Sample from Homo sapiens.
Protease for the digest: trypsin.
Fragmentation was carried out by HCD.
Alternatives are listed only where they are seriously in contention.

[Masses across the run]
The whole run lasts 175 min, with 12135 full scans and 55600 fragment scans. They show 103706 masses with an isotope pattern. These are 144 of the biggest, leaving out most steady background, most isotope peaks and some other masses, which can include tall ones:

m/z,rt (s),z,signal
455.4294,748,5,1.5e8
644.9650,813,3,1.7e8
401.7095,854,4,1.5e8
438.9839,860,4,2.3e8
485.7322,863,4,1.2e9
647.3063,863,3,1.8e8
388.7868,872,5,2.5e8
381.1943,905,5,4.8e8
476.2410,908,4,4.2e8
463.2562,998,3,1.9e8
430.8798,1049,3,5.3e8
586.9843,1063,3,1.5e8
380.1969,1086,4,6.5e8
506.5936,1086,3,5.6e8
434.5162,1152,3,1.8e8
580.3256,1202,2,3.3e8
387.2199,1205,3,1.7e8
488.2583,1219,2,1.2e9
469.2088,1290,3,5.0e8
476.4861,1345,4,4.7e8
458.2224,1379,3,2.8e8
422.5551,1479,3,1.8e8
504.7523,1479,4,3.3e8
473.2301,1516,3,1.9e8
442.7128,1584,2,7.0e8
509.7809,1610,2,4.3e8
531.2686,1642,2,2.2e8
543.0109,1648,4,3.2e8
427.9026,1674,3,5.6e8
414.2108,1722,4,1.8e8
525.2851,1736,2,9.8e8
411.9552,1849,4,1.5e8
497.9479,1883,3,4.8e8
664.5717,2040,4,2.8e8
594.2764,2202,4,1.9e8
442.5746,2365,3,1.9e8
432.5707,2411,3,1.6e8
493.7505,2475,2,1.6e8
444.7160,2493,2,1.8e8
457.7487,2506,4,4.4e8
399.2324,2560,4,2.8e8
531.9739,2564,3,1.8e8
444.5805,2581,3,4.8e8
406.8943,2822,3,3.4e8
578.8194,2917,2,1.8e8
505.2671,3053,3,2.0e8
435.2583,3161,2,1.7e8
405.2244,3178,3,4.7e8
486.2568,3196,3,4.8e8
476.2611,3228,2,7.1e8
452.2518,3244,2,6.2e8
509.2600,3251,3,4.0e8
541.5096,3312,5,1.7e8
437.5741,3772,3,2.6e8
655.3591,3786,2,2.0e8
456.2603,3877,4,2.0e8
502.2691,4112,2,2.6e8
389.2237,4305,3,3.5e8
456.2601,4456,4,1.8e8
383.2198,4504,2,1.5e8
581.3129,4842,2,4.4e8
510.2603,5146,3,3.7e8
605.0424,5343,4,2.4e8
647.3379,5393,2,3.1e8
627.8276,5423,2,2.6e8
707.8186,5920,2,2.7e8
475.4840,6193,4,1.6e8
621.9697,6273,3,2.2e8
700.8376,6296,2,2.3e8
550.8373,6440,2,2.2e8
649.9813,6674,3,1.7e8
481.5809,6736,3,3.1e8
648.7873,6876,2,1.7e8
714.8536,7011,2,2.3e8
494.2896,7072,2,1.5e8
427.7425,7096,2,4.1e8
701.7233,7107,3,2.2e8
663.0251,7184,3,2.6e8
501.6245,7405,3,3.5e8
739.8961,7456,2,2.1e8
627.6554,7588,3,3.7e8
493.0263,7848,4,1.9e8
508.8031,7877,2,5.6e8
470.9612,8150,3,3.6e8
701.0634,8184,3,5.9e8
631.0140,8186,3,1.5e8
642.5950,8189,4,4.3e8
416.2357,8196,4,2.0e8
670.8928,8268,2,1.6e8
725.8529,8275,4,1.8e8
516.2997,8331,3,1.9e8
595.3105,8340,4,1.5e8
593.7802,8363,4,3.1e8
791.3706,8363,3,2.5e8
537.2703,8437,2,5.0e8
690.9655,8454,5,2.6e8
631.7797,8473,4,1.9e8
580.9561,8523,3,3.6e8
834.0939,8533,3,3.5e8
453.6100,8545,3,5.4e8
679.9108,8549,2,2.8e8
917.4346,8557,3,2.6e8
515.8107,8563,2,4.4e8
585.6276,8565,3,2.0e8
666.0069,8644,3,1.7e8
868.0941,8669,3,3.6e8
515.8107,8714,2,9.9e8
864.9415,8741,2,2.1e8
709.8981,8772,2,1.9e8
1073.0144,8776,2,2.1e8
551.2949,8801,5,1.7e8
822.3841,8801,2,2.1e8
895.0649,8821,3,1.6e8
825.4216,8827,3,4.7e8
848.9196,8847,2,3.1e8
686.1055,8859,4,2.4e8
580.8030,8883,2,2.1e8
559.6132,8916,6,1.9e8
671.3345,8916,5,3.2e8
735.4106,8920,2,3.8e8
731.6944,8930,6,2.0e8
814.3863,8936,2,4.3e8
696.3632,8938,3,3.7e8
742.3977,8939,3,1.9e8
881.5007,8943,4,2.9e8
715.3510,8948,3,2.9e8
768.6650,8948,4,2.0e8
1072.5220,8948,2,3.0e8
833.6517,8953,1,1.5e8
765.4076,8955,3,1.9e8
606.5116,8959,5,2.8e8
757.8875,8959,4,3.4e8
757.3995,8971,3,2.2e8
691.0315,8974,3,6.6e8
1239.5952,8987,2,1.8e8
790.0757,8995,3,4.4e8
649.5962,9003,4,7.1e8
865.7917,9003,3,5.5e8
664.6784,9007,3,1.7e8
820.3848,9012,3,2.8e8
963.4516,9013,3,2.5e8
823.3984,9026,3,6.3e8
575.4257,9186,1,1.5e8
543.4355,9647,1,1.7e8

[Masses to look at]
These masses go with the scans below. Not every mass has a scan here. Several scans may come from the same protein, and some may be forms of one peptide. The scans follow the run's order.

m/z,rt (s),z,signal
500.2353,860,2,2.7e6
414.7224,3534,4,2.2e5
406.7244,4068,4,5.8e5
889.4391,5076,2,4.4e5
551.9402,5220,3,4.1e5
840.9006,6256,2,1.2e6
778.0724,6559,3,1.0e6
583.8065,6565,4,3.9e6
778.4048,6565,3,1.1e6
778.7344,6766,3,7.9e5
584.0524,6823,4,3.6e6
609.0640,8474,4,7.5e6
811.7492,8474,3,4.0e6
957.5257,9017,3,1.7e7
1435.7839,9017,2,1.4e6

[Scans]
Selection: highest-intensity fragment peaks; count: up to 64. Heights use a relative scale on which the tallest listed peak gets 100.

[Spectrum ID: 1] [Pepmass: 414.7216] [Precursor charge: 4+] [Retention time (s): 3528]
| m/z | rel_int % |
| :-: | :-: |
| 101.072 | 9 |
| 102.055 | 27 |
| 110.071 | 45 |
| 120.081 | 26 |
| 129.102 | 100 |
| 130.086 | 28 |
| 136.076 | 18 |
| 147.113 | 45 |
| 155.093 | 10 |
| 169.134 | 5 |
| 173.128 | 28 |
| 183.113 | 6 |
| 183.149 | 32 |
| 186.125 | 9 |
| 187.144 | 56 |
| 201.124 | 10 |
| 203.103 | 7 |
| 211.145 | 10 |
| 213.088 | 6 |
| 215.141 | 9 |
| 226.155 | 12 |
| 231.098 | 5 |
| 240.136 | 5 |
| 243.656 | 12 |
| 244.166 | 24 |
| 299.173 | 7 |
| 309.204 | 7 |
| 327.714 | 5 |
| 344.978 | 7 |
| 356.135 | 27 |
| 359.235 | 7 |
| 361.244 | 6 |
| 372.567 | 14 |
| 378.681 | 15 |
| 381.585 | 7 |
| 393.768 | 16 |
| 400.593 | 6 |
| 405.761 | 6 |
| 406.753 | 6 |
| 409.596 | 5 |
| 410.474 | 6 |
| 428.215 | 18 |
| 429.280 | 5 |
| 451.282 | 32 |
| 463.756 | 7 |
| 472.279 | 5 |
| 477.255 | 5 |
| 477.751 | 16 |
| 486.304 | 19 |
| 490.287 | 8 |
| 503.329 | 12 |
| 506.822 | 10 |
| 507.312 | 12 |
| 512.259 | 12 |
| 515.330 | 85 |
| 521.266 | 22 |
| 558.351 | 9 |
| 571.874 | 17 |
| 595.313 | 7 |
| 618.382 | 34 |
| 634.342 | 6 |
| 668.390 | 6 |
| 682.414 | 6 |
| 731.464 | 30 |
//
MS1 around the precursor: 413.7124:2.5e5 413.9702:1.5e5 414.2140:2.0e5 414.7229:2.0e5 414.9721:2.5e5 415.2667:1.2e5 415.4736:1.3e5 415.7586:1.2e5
Interpreted peaks: 147.113 -> y1, 244.166 -> y2, 429.280 -> y4, 215.141 -> y4++, 486.304 -> y5, 243.656 -> y5++, 356.135 -> b2, 378.681 -> b5++, 428.215 -> b6++, 477.751 -> b7++, 521.266 -> b8++, 129.102 -> y1-H2O, 130.086 -> y1-NH3, 226.155 -> y2-H2O, 299.173 -> y6-H2O++, 512.259 -> b8-H2O++, 102.055 -> imm E, 110.071 -> imm H, 120.081 -> imm F
Top hit: HW(diox)PFRVVSEGGKPK (prob. 90%)

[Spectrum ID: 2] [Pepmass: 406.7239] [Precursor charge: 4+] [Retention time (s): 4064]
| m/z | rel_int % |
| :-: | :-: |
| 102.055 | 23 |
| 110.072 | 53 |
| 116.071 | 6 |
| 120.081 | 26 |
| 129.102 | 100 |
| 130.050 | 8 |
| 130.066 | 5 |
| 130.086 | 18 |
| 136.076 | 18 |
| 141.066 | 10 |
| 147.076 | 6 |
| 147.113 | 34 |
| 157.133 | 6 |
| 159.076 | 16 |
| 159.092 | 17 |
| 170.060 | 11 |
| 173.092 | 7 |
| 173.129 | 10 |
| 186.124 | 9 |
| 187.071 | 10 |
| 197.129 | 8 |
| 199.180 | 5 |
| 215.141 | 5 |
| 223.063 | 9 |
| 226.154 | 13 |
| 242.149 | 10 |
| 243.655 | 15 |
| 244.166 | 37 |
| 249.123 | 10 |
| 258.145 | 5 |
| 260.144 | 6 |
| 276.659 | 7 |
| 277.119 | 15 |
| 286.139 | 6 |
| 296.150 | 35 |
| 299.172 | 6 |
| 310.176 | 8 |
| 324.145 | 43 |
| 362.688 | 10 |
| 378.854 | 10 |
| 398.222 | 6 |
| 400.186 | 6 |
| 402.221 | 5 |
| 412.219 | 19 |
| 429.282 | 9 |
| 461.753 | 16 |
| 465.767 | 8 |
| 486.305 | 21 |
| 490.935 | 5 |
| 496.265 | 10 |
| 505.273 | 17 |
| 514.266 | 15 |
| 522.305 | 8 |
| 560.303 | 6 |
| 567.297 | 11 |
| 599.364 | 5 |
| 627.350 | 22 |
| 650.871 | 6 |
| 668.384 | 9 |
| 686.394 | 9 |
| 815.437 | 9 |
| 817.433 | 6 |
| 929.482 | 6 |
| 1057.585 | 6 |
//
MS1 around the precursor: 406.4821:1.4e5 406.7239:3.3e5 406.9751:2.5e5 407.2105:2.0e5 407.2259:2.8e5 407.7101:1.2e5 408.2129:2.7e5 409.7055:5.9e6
Against scan 1, this peptide measures about 31.99 Da lighter. The peaks in common include that scan's y1, y2, y4, y5 and y5++. Moved by the same mass, divided by the ion's charge: scan 1's b2 to 324.145, b5++ to 362.688, b6++ to 412.219, b7++ to 461.753, b8++ to 505.273.
Interpreted peaks: 147.113 -> y1, 244.166 -> y2, 429.282 -> y4, 486.305 -> y5, 243.655 -> y5++, 650.871 -> y12++, 324.145 -> b2, 362.688 -> b5++, 412.219 -> b6++, 461.753 -> b7++, 505.273 -> b8++, 129.102 -> y1-H2O, 130.086 -> y1-NH3, 226.154 -> y2-H2O, 299.172 -> y6-H2O++, 496.265 -> b8-H2O++, 296.150 -> a2, 402.221 -> precursor-H2O++++, 159.076 -> int. EG-CO, 186.124 -> int. GK, 187.071 -> int. EG, 599.364 -> int. PFRVV, 686.394 -> int. PFRVVS, 102.055 -> imm E, 110.072 -> imm H, 120.081 -> imm F, 159.092 -> imm W
Top hit: HWPFRVVSEGGKPK (prob. 99%)

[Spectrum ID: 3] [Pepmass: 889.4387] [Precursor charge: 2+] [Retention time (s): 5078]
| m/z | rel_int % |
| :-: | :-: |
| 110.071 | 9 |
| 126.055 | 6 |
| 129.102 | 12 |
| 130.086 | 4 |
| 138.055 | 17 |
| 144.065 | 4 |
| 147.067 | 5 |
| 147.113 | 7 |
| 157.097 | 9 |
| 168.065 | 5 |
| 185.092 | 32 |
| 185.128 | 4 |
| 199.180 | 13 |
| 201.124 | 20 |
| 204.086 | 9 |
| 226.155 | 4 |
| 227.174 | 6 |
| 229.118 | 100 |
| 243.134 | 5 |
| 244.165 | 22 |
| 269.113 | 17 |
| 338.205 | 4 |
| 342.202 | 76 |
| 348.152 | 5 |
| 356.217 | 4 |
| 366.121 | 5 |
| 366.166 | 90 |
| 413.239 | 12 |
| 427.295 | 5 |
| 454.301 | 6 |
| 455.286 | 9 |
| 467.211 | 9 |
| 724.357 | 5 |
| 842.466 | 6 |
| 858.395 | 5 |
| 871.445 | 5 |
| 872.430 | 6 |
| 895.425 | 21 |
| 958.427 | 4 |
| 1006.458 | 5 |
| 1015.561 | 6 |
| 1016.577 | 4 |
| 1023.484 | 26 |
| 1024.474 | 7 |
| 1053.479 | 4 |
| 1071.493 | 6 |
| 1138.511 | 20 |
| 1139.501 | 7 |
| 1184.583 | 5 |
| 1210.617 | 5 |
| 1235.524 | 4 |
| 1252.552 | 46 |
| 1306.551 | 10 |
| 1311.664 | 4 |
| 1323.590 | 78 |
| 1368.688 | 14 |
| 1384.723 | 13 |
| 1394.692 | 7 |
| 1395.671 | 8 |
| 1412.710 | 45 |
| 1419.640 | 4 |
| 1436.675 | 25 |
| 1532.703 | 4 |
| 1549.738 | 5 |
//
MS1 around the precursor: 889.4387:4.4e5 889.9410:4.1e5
Interpreted peaks: 269.113 -> y2, 366.166 -> y3, 467.211 -> y4, 724.357 -> y6, 895.425 -> y8, 1023.484 -> y9, 1138.511 -> y10, 1252.552 -> y11, 1323.590 -> y12, 1436.675 -> y13, 229.118 -> b2, 342.202 -> b3, 455.286 -> b4, 1210.617 -> b11, 1311.664 -> b12, 1412.710 -> b13, 348.152 -> y3-H2O, 1006.458 -> y9-NH3, 1235.524 -> y11-NH3, 1419.640 -> y13-NH3, 1394.692 -> b13-H2O, 201.124 -> a2, 1384.723 -> a13, 157.097 -> int. PS-CO, 185.092 -> int. PS, 185.128 -> int. IA, 199.180 -> int. II-CO, 227.174 -> int. II, 243.134 -> int. EI, 338.205 -> int. EII-H2O, 356.217 -> int. EII
Top hit: VEIIANDQGNRTTPSY (prob. 50%) / VEILANDQGNRTTPSY (prob. 50%)
These differ only by I and L, which have the same mass.

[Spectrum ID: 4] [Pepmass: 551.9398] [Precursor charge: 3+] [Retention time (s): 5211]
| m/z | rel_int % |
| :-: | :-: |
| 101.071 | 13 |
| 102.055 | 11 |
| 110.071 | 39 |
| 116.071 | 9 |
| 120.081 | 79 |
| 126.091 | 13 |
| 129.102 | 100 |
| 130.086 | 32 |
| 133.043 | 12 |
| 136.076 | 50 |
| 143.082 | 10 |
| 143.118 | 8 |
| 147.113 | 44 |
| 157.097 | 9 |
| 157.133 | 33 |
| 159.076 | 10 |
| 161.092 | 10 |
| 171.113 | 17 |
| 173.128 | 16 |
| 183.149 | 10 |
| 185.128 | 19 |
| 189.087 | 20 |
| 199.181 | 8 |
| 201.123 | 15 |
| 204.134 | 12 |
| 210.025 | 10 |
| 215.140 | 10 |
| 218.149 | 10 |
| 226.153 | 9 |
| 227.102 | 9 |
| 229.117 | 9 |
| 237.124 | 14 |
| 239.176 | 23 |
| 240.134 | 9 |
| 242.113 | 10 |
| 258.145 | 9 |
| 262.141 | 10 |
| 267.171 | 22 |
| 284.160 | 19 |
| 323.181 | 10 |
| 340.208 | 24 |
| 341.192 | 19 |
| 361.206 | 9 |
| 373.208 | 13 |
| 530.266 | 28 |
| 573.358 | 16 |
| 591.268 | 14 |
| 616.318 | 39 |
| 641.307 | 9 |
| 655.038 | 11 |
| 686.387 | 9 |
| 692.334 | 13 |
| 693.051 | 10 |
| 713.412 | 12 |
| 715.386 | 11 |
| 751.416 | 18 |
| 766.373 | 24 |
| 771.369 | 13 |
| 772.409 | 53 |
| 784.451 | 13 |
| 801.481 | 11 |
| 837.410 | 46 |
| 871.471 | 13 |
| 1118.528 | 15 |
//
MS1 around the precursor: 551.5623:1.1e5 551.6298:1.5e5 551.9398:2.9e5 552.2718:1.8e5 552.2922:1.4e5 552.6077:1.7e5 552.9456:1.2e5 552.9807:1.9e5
Interpreted peaks: 147.113 -> y1, 204.134 -> y2, 341.192 -> y3, 616.318 -> y5, 715.386 -> y6, 772.409 -> y7, 871.471 -> y8, 1118.528 -> y10, 641.307 -> y11++, 171.113 -> b2, 373.208 -> b4, 129.102 -> y1-H2O, 130.086 -> y1-NH3, 323.181 -> y3-H2O, 143.118 -> a2, 101.071 -> imm Q, 110.071 -> imm H, 120.081 -> imm F, 133.043 -> imm C(cam), 136.076 -> imm Y
Top hit: LGTTYSC(cam)VGVFQHGK (prob. 99%)

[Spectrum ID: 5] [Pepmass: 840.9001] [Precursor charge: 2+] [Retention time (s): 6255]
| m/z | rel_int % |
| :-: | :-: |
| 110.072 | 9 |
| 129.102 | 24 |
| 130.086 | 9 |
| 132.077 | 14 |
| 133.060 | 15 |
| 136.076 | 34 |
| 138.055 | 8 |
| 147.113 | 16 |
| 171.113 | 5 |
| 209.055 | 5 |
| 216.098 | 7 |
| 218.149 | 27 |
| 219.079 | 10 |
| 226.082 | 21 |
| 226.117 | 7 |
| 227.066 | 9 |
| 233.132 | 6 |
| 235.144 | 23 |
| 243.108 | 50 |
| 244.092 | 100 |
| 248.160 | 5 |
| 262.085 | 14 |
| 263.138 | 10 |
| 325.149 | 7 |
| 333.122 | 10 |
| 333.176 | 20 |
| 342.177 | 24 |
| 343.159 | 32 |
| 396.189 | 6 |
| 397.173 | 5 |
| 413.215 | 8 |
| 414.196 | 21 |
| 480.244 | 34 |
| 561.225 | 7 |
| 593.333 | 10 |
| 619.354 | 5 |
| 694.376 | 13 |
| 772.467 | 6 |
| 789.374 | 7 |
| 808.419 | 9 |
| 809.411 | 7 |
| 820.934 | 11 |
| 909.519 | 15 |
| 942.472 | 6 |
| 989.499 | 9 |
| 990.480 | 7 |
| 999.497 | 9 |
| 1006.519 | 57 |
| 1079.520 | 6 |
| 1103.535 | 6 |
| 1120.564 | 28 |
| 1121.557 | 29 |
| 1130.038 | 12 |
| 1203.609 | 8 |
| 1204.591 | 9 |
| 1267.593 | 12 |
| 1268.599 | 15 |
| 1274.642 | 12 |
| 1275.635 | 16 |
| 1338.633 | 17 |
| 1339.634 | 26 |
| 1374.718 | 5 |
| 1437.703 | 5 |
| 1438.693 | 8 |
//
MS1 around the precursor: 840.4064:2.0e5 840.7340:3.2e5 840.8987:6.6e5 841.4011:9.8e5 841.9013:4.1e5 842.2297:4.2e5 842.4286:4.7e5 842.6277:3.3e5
Interpreted peaks: 147.113 -> y1, 218.149 -> y2, 333.176 -> y3, 480.244 -> y4, 593.333 -> y5, 694.376 -> y6, 808.419 -> y7, 1006.519 -> y9, 1120.564 -> y10, 1267.593 -> y11, 1338.633 -> y12, 1437.703 -> y13, 244.092 -> b2, 343.159 -> b3, 414.196 -> b4, 129.102 -> y1-H2O, 130.086 -> y1-NH3, 989.499 -> y9-NH3, 1103.535 -> y10-NH3, 1274.642 -> y12-CH4SO, 226.082 -> b2-H2O, 227.066 -> b2-NH3, 325.149 -> b3-H2O, 396.189 -> b4-H2O, 397.173 -> b4-NH3, 216.098 -> a2, 171.113 -> int. VA, 219.079 -> int. AM(ox), 262.085 -> int. M(ox)N, 333.122 -> int. AM(ox)N, 1268.599 -> y11 13C, 1275.635 -> y12-CH4SO 13C, 1339.634 -> y12 13C
Top hit: N(deam)QVAM(ox)NPTNTIFDAK (prob. 70%) / NQ(deam)VAM(ox)NPTNTIFDAK (prob. 25%)
The site of the modification is ambiguous.

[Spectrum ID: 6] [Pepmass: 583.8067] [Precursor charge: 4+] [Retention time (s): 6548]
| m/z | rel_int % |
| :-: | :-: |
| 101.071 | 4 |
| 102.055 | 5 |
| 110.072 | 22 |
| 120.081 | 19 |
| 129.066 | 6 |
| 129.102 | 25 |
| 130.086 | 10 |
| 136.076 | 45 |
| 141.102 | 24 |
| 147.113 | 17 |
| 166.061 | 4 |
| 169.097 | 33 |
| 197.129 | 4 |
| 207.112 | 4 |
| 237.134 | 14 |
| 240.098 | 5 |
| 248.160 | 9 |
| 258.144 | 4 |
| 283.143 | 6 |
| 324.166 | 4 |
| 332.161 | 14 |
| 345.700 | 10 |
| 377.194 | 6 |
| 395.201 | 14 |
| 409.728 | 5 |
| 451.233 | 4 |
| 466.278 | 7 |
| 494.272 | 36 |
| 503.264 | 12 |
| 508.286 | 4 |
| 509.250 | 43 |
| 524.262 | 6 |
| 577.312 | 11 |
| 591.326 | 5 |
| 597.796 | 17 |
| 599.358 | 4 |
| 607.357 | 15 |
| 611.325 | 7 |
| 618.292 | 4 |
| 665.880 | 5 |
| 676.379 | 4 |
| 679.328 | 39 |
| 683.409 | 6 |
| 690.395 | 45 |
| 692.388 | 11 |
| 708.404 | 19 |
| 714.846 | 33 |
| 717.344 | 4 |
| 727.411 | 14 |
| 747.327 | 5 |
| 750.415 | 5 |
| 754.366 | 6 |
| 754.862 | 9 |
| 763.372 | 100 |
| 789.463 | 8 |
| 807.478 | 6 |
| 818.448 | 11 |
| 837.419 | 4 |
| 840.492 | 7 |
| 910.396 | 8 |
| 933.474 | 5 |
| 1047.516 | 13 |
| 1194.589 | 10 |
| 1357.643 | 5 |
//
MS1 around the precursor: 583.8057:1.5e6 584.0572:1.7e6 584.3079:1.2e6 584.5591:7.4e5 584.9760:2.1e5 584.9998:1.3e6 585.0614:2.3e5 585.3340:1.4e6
Interpreted peaks: 147.113 -> y1, 248.160 -> y2, 818.448 -> y7, 409.728 -> y7++, 933.474 -> y8, 1047.516 -> y9, 524.262 -> y9++, 1194.589 -> y10, 597.796 -> y10++, 1357.643 -> y11, 679.328 -> y11++, 714.846 -> y12++, 763.372 -> y13++, 509.250 -> y13+++, 237.134 -> b2, 324.166 -> b3, 395.201 -> b4, 494.272 -> b5, 607.357 -> b6, 708.404 -> b7, 807.478 -> b8, 129.102 -> y1-H2O, 130.086 -> y1-NH3, 754.366 -> y13-H2O++, 754.862 -> y13-NH3++, 377.194 -> b4-H2O, 690.395 -> b7-H2O, 345.700 -> b7-H2O++, 789.463 -> b8-H2O, 466.278 -> a5, 141.102 -> int. PA-CO, 169.097 -> int. PA, 197.129 -> int. VP, 258.144 -> int. SAV, 332.161 -> int. PAY, 101.071 -> imm Q, 110.072 -> imm H, 120.081 -> imm F, 136.076 -> imm Y
Top hit: VHSAVITVPAYFNDSQRQATK (prob. 99%)

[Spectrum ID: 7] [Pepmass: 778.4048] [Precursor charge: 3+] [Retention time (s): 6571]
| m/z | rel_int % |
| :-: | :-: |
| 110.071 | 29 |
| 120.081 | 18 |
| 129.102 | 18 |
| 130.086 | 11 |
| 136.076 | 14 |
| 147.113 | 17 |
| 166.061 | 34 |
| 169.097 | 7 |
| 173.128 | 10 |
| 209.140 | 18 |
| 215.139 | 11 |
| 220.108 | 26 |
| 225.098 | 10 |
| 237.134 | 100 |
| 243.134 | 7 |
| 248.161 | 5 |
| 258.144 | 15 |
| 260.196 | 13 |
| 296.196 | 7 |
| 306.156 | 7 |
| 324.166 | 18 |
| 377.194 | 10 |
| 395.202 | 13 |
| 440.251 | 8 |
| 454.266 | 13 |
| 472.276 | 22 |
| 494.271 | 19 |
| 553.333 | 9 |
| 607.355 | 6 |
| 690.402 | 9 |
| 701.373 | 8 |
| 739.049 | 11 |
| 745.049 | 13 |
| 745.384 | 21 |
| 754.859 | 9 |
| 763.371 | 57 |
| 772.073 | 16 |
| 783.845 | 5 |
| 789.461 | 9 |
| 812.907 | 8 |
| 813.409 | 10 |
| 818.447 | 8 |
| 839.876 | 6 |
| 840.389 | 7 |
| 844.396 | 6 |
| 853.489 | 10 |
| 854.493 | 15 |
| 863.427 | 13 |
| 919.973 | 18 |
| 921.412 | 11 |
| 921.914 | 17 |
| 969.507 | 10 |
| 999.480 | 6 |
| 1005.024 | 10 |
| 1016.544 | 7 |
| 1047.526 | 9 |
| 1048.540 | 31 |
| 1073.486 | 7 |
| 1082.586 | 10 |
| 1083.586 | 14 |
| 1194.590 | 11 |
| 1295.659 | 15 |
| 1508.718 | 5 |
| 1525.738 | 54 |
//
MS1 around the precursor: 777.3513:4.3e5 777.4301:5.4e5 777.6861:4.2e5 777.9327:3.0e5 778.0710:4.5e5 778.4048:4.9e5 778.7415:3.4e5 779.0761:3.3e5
Interpreted peaks: 147.113 -> y1, 248.161 -> y2, 818.447 -> y7, 1047.526 -> y9, 1194.590 -> y10, 1525.738 -> y13, 763.371 -> y13++, 812.907 -> y14++, 863.427 -> y15++, 919.973 -> y16++, 969.507 -> y17++, 1005.024 -> y18++, 1048.540 -> y19++, 745.049 -> y20+++, 237.134 -> b2, 324.166 -> b3, 395.202 -> b4, 494.271 -> b5, 607.355 -> b6, 129.102 -> y1-H2O, 130.086 -> y1-NH3, 1508.718 -> y13-NH3, 754.859 -> y13-NH3++, 306.156 -> b3-H2O, 377.194 -> b4-H2O, 789.461 -> b8-H2O, 209.140 -> a2, 772.073 -> precursor-H2O+++, 169.097 -> int. PA, 215.139 -> int. IT, 225.098 -> int. HS, 258.144 -> int. SAV, 110.071 -> imm H, 120.081 -> imm F, 136.076 -> imm Y, 745.384 -> y20+++ 13C, 813.409 -> y14++ 13C
Top hit: VHSAVITVPAYFNDSQRQATK selected as M+1 (prob. 99%)

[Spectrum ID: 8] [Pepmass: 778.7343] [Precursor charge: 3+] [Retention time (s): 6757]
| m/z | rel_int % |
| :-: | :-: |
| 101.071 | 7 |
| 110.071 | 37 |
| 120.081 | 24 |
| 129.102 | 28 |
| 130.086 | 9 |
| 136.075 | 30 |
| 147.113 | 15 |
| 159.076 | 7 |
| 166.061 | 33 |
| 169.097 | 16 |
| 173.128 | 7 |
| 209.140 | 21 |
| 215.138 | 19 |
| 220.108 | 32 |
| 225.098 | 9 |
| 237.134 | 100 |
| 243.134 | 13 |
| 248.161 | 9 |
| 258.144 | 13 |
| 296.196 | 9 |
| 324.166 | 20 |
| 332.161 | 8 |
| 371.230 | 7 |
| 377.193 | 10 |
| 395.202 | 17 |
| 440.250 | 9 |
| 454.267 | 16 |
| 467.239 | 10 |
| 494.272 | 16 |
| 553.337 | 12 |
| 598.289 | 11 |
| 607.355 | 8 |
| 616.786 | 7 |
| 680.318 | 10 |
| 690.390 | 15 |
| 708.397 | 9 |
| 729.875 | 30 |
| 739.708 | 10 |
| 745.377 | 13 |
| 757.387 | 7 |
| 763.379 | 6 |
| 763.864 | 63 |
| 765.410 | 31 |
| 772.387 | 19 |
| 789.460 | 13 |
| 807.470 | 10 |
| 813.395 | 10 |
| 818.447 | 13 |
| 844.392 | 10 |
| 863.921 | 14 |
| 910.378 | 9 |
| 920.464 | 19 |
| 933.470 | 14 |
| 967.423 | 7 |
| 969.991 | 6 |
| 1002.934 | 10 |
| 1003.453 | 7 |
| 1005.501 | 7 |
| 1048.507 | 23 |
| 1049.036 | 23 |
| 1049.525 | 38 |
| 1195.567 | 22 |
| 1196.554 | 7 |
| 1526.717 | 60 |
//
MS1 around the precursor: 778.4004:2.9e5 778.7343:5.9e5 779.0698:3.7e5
Interpreted peaks: 147.113 -> y1, 248.161 -> y2, 818.447 -> y7, 933.470 -> y8, 467.239 -> y8++, 1048.507 -> y9, 1195.567 -> y10, 598.289 -> y10++, 1526.717 -> y13, 763.864 -> y13++, 813.395 -> y14++, 863.921 -> y15++, 920.464 -> y16++, 969.991 -> y17++, 1005.501 -> y18++, 1049.036 -> y19++, 745.377 -> y20+++, 237.134 -> b2, 324.166 -> b3, 395.202 -> b4, 494.272 -> b5, 607.355 -> b6, 708.397 -> b7, 807.470 -> b8, 129.102 -> y1-H2O, 130.086 -> y1-NH3, 377.193 -> b4-H2O, 690.390 -> b7-H2O, 789.460 -> b8-H2O, 209.140 -> a2, 772.387 -> precursor-H2O+++, 159.076 -> int. SA, 169.097 -> int. PA, 215.138 -> int. IT, 225.098 -> int. HS, 258.144 -> int. SAV, 332.161 -> int. PAY, 371.230 -> int. SAVI, 101.071 -> imm Q, 110.071 -> imm H, 120.081 -> imm F, 136.075 -> imm Y
Top hit: VHSAVITVPAYFN(deam)DSQRQATK selected as M+1 (prob. 90%)

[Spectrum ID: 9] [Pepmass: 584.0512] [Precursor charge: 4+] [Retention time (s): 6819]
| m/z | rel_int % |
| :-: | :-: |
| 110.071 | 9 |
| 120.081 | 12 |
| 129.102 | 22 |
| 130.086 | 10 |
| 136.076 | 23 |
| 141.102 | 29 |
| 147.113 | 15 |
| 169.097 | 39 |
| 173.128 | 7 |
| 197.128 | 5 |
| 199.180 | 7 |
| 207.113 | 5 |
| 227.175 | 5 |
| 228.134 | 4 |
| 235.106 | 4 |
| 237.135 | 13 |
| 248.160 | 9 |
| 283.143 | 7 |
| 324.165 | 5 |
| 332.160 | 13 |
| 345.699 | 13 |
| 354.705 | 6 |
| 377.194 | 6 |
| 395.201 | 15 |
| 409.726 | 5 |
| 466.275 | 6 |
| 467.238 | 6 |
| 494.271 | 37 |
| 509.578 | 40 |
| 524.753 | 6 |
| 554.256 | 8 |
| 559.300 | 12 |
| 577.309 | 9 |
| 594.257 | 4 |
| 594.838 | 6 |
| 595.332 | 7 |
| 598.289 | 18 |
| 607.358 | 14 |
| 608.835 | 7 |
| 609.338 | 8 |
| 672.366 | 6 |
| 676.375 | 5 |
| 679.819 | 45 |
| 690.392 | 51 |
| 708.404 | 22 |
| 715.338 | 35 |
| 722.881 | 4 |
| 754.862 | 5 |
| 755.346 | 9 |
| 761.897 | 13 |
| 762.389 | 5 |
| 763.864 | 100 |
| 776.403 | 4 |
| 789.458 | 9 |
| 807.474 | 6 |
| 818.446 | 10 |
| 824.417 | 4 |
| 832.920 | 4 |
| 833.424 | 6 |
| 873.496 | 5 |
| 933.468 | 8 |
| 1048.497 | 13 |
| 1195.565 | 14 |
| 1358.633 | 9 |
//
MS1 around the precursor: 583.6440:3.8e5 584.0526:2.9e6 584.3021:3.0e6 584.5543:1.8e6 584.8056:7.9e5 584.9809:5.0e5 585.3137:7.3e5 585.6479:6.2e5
Against scan 6, this peptide measures about 0.98 Da heavier. The peaks in common include that scan's b6, b7, b8, y1, y2, y7, y7++ and y8. Shifted by that mass, divided by the ion's charge: scan 6's y9 to 1048.497, y9++ to 524.753, y10 to 1195.565, y10++ to 598.289, y11 to 1358.633.
Interpreted peaks: 147.113 -> y1, 248.160 -> y2, 818.446 -> y7, 409.726 -> y7++, 933.468 -> y8, 467.238 -> y8++, 1048.497 -> y9, 524.753 -> y9++, 1195.565 -> y10, 598.289 -> y10++, 1358.633 -> y11, 679.819 -> y11++, 715.338 -> y12++, 763.864 -> y13++, 509.578 -> y13+++, 237.135 -> b2, 324.165 -> b3, 395.201 -> b4, 494.271 -> b5, 607.358 -> b6, 708.404 -> b7, 354.705 -> b7++, 807.474 -> b8, 129.102 -> y1-H2O, 130.086 -> y1-NH3, 754.862 -> y13-H2O++, 755.346 -> y13-NH3++, 377.194 -> b4-H2O, 690.392 -> b7-H2O, 345.699 -> b7-H2O++, 789.458 -> b8-H2O, 466.275 -> a5, 141.102 -> int. PA-CO, 169.097 -> int. PA, 197.128 -> int. VP, 207.113 -> int. AY-CO, 235.106 -> int. AY, 332.160 -> int. PAY, 594.257 -> int. PAYFN(deam), 110.071 -> imm H, 120.081 -> imm F, 136.076 -> imm Y
Top hit: VHSAVITVPAYFN(deam)DSQRQATK (prob. 99%)

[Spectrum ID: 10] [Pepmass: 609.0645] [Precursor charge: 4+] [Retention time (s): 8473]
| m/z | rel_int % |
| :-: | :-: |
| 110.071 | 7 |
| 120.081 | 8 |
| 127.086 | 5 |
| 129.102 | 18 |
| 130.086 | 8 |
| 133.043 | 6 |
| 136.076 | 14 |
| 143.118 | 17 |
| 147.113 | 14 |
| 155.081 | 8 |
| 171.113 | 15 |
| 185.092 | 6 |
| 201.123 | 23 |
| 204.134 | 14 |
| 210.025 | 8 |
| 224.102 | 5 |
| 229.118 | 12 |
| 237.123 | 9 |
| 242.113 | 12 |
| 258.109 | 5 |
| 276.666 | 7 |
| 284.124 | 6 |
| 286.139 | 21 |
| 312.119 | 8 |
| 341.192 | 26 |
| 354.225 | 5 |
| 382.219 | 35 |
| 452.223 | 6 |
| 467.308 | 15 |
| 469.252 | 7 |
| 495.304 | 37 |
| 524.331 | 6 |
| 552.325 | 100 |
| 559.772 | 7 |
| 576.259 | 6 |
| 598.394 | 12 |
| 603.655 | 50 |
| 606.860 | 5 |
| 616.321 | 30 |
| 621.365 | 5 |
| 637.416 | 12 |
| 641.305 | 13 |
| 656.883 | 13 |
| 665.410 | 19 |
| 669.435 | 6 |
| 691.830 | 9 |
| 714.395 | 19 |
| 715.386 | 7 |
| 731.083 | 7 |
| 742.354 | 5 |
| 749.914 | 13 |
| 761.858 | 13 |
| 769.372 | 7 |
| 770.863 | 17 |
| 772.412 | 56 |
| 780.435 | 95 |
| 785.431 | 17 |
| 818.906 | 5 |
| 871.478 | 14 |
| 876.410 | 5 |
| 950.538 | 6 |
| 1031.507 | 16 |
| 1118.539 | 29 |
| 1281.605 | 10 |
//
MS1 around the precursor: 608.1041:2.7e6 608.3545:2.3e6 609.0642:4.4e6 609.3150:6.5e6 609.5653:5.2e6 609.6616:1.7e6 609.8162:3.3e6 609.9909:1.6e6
Against scan 4, the neutral mass is about 779.43 Da heavier. The peaks in common include scan 4's y2, y3, y5, y6, y7, y8, y10 and y11++. Moved by the same mass: scan 4's b2 to 950.538 (b10 here).
Interpreted peaks: 147.113 -> y1, 204.134 -> y2, 341.192 -> y3, 469.252 -> y4, 616.321 -> y5, 715.386 -> y6, 772.412 -> y7, 871.478 -> y8, 1031.507 -> y9, 1118.539 -> y10, 559.772 -> y10++, 1281.605 -> y11, 641.305 -> y11++, 691.830 -> y12++, 742.354 -> y13++, 770.863 -> y14++, 382.219 -> b4, 495.304 -> b5, 552.325 -> b6, 276.666 -> b6++, 665.410 -> b7, 780.435 -> b8, 950.538 -> b10, 129.102 -> y1-H2O, 130.086 -> y1-NH3, 452.223 -> y4-NH3, 761.858 -> y14-H2O++, 876.410 -> y16-NH3++, 354.225 -> a4, 467.308 -> a5, 524.331 -> a6, 637.416 -> a7, 127.086 -> int. GP-CO, 143.118 -> int. IG-CO, 155.081 -> int. GP, 171.113 -> int. IG, 201.123 -> int. ID-CO, 229.118 -> int. ID, 286.139 -> int. GID, 110.071 -> imm H, 120.081 -> imm F, 133.043 -> imm C(cam), 136.076 -> imm Y
Top hit: RGPAIGIDLGTTYSC(cam)VGVFQHGK (prob. 99%)

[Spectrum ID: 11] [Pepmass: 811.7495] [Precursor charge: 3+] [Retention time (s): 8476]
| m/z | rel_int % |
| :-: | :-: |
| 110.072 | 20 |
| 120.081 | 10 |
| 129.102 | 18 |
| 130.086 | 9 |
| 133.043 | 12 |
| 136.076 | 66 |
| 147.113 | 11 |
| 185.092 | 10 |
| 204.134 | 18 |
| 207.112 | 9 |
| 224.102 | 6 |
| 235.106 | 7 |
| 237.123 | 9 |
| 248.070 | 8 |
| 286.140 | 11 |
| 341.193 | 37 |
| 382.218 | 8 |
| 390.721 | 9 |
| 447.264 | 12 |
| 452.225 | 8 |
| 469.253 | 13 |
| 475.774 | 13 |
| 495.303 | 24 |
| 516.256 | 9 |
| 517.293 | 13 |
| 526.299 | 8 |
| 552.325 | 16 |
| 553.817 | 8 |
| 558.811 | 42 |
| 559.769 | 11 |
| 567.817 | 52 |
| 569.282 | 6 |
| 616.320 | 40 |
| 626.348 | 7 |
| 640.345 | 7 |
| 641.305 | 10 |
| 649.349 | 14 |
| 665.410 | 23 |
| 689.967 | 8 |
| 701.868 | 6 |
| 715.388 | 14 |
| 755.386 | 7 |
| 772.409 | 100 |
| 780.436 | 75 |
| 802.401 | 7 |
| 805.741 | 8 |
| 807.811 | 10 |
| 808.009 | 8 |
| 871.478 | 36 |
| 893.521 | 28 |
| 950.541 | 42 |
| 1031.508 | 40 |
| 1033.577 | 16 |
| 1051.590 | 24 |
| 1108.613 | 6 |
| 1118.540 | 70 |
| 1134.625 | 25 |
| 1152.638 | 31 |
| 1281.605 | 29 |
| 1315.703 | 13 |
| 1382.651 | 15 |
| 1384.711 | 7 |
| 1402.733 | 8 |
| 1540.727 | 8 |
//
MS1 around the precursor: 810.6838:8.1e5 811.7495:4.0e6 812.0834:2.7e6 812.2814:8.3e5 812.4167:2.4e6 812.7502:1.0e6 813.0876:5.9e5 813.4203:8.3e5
Same neutral mass as scan 10, in a different charge state and at about the same time. Shared peaks include that scan's y6, y7, y8, y9, y10, y10++, y11 and y11++.
Interpreted peaks: 147.113 -> y1, 204.134 -> y2, 341.193 -> y3, 469.253 -> y4, 616.320 -> y5, 715.388 -> y6, 772.409 -> y7, 871.478 -> y8, 1031.508 -> y9, 516.256 -> y9++, 1118.540 -> y10, 559.769 -> y10++, 1281.605 -> y11, 641.305 -> y11++, 1382.651 -> y12, 1540.727 -> y14, 382.218 -> b4, 495.303 -> b5, 552.325 -> b6, 665.410 -> b7, 780.436 -> b8, 390.721 -> b8++, 893.521 -> b9, 447.264 -> b9++, 950.541 -> b10, 475.774 -> b10++, 1051.590 -> b11, 526.299 -> b11++, 1152.638 -> b12, 1315.703 -> b13, 1402.733 -> b14, 701.868 -> b14++, 129.102 -> y1-H2O, 130.086 -> y1-NH3, 452.225 -> y4-NH3, 755.386 -> y7-NH3, 1033.577 -> b11-H2O, 517.293 -> b11-H2O++, 1134.625 -> b12-H2O, 567.817 -> b12-H2O++, 649.349 -> b13-H2O++, 1384.711 -> b14-H2O, 805.741 -> precursor-H2O+++, 248.070 -> int. SC(cam), 286.140 -> int. GID, 110.072 -> imm H, 120.081 -> imm F, 133.043 -> imm C(cam), 136.076 -> imm Y
Top hit: RGPAIGIDLGTTYSC(cam)VGVFQHGK (prob. 99%)

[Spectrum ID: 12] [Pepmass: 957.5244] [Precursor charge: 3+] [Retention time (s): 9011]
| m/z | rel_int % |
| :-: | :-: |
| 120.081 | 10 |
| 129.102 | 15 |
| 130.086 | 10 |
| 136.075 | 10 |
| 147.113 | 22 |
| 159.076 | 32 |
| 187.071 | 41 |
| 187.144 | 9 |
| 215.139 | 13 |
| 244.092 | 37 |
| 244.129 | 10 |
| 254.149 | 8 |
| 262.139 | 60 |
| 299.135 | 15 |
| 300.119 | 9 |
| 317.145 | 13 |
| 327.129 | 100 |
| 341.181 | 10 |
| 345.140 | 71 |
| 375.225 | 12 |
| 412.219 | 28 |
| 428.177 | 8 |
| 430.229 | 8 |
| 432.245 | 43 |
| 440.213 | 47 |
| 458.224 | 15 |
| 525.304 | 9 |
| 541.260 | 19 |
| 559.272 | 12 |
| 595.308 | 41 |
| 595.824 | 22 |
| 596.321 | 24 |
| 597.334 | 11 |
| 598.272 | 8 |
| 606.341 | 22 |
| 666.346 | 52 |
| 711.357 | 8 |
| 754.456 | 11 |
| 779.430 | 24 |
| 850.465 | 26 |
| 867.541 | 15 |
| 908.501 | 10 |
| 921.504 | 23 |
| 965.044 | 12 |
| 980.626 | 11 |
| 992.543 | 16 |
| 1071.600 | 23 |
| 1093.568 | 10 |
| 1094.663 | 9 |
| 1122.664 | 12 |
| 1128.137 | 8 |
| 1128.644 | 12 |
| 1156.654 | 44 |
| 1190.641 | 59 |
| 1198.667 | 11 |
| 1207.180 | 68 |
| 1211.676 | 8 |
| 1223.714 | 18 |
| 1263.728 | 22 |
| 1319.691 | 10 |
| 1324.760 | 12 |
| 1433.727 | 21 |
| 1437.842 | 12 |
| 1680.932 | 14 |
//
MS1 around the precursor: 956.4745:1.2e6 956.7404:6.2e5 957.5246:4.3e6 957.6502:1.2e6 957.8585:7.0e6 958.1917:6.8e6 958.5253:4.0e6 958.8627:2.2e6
Interpreted peaks: 147.113 -> y1, 262.139 -> y2, 375.225 -> y3, 432.245 -> y4, 595.308 -> y5, 666.346 -> y6, 779.430 -> y7, 850.465 -> y8, 921.504 -> y9, 992.543 -> y10, 1190.641 -> y12, 595.824 -> y12++, 1319.691 -> y13, 1433.727 -> y14, 908.501 -> y17++, 965.044 -> y18++, 1071.600 -> y20++, 1128.137 -> y21++, 1156.654 -> y22++, 1207.180 -> y23++, 1263.728 -> y24++, 187.071 -> b2, 244.092 -> b3, 345.140 -> b4, 458.224 -> b5, 559.272 -> b6, 1211.676 -> b12, 606.341 -> b12++, 1324.760 -> b13, 1437.842 -> b14, 1680.932 -> b16, 129.102 -> y1-H2O, 130.086 -> y1-NH3, 244.129 -> y2-H2O, 1198.667 -> y23-NH3++, 327.129 -> b4-H2O, 440.213 -> b5-H2O, 541.260 -> b6-H2O, 597.334 -> b12-H2O++, 159.076 -> a2, 317.145 -> a4, 430.229 -> a5, 187.144 -> int. TI-CO, 215.139 -> int. TI, 341.181 -> int. PTAA, 412.219 -> int. PTAAA, 525.304 -> int. PTAAAI, 136.075 -> imm Y, 596.321 -> y12++ 13C, 1128.644 -> y21++ 13C
Top hit: DAGTITGLNVLRIINEPTAAAIAYGLDK (prob. 99%)

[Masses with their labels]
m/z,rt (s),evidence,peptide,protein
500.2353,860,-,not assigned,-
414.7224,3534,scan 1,HW(diox)PFRVVSEGGKPK,HSPA2 (or a close relative)
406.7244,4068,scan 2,HWPFRVVSEGGKPK,HSPA2 (or a close relative)
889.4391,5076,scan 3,VEIIANDQGNRTTPSY (I or L uncertain),HSPA2 (or a close relative)
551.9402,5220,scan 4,LGTTYSC(cam)VGVFQHGK,HSPA2 (or a close relative)
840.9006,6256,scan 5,N(deam)QVAM(ox)NPTNTIFDAK (site uncertain),HSPA2
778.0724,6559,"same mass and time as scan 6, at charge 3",VHSAVITVPAYFNDSQRQATK,HSPA2
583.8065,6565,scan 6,VHSAVITVPAYFNDSQRQATK,HSPA2
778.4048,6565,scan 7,VHSAVITVPAYFNDSQRQATK selected as M+1,HSPA2
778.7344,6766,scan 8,VHSAVITVPAYFN(deam)DSQRQATK selected as M+1,HSPA2
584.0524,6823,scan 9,VHSAVITVPAYFN(deam)DSQRQATK,HSPA2
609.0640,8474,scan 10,RGPAIGIDLGTTYSC(cam)VGVFQHGK,HSPA2
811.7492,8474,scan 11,RGPAIGIDLGTTYSC(cam)VGVFQHGK,HSPA2
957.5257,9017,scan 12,DAGTITGLNVLRIINEPTAAAIAYGLDK,HSPA2
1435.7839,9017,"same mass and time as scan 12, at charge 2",DAGTITGLNVLRIINEPTAAAIAYGLDK,HSPA2

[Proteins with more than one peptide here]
- Scans 1, 2, 3, 4, 5, 6, 7, 8, 9, 10, 11 and 12: 7 peptides of Heat shock-related 70 kDa protein 2 (HSPA2, P54652). These scans cover residues 4-42, 58-72, 90-103 and 140-188 of its 639 residues. 3 of the peptides could also come from a close relative.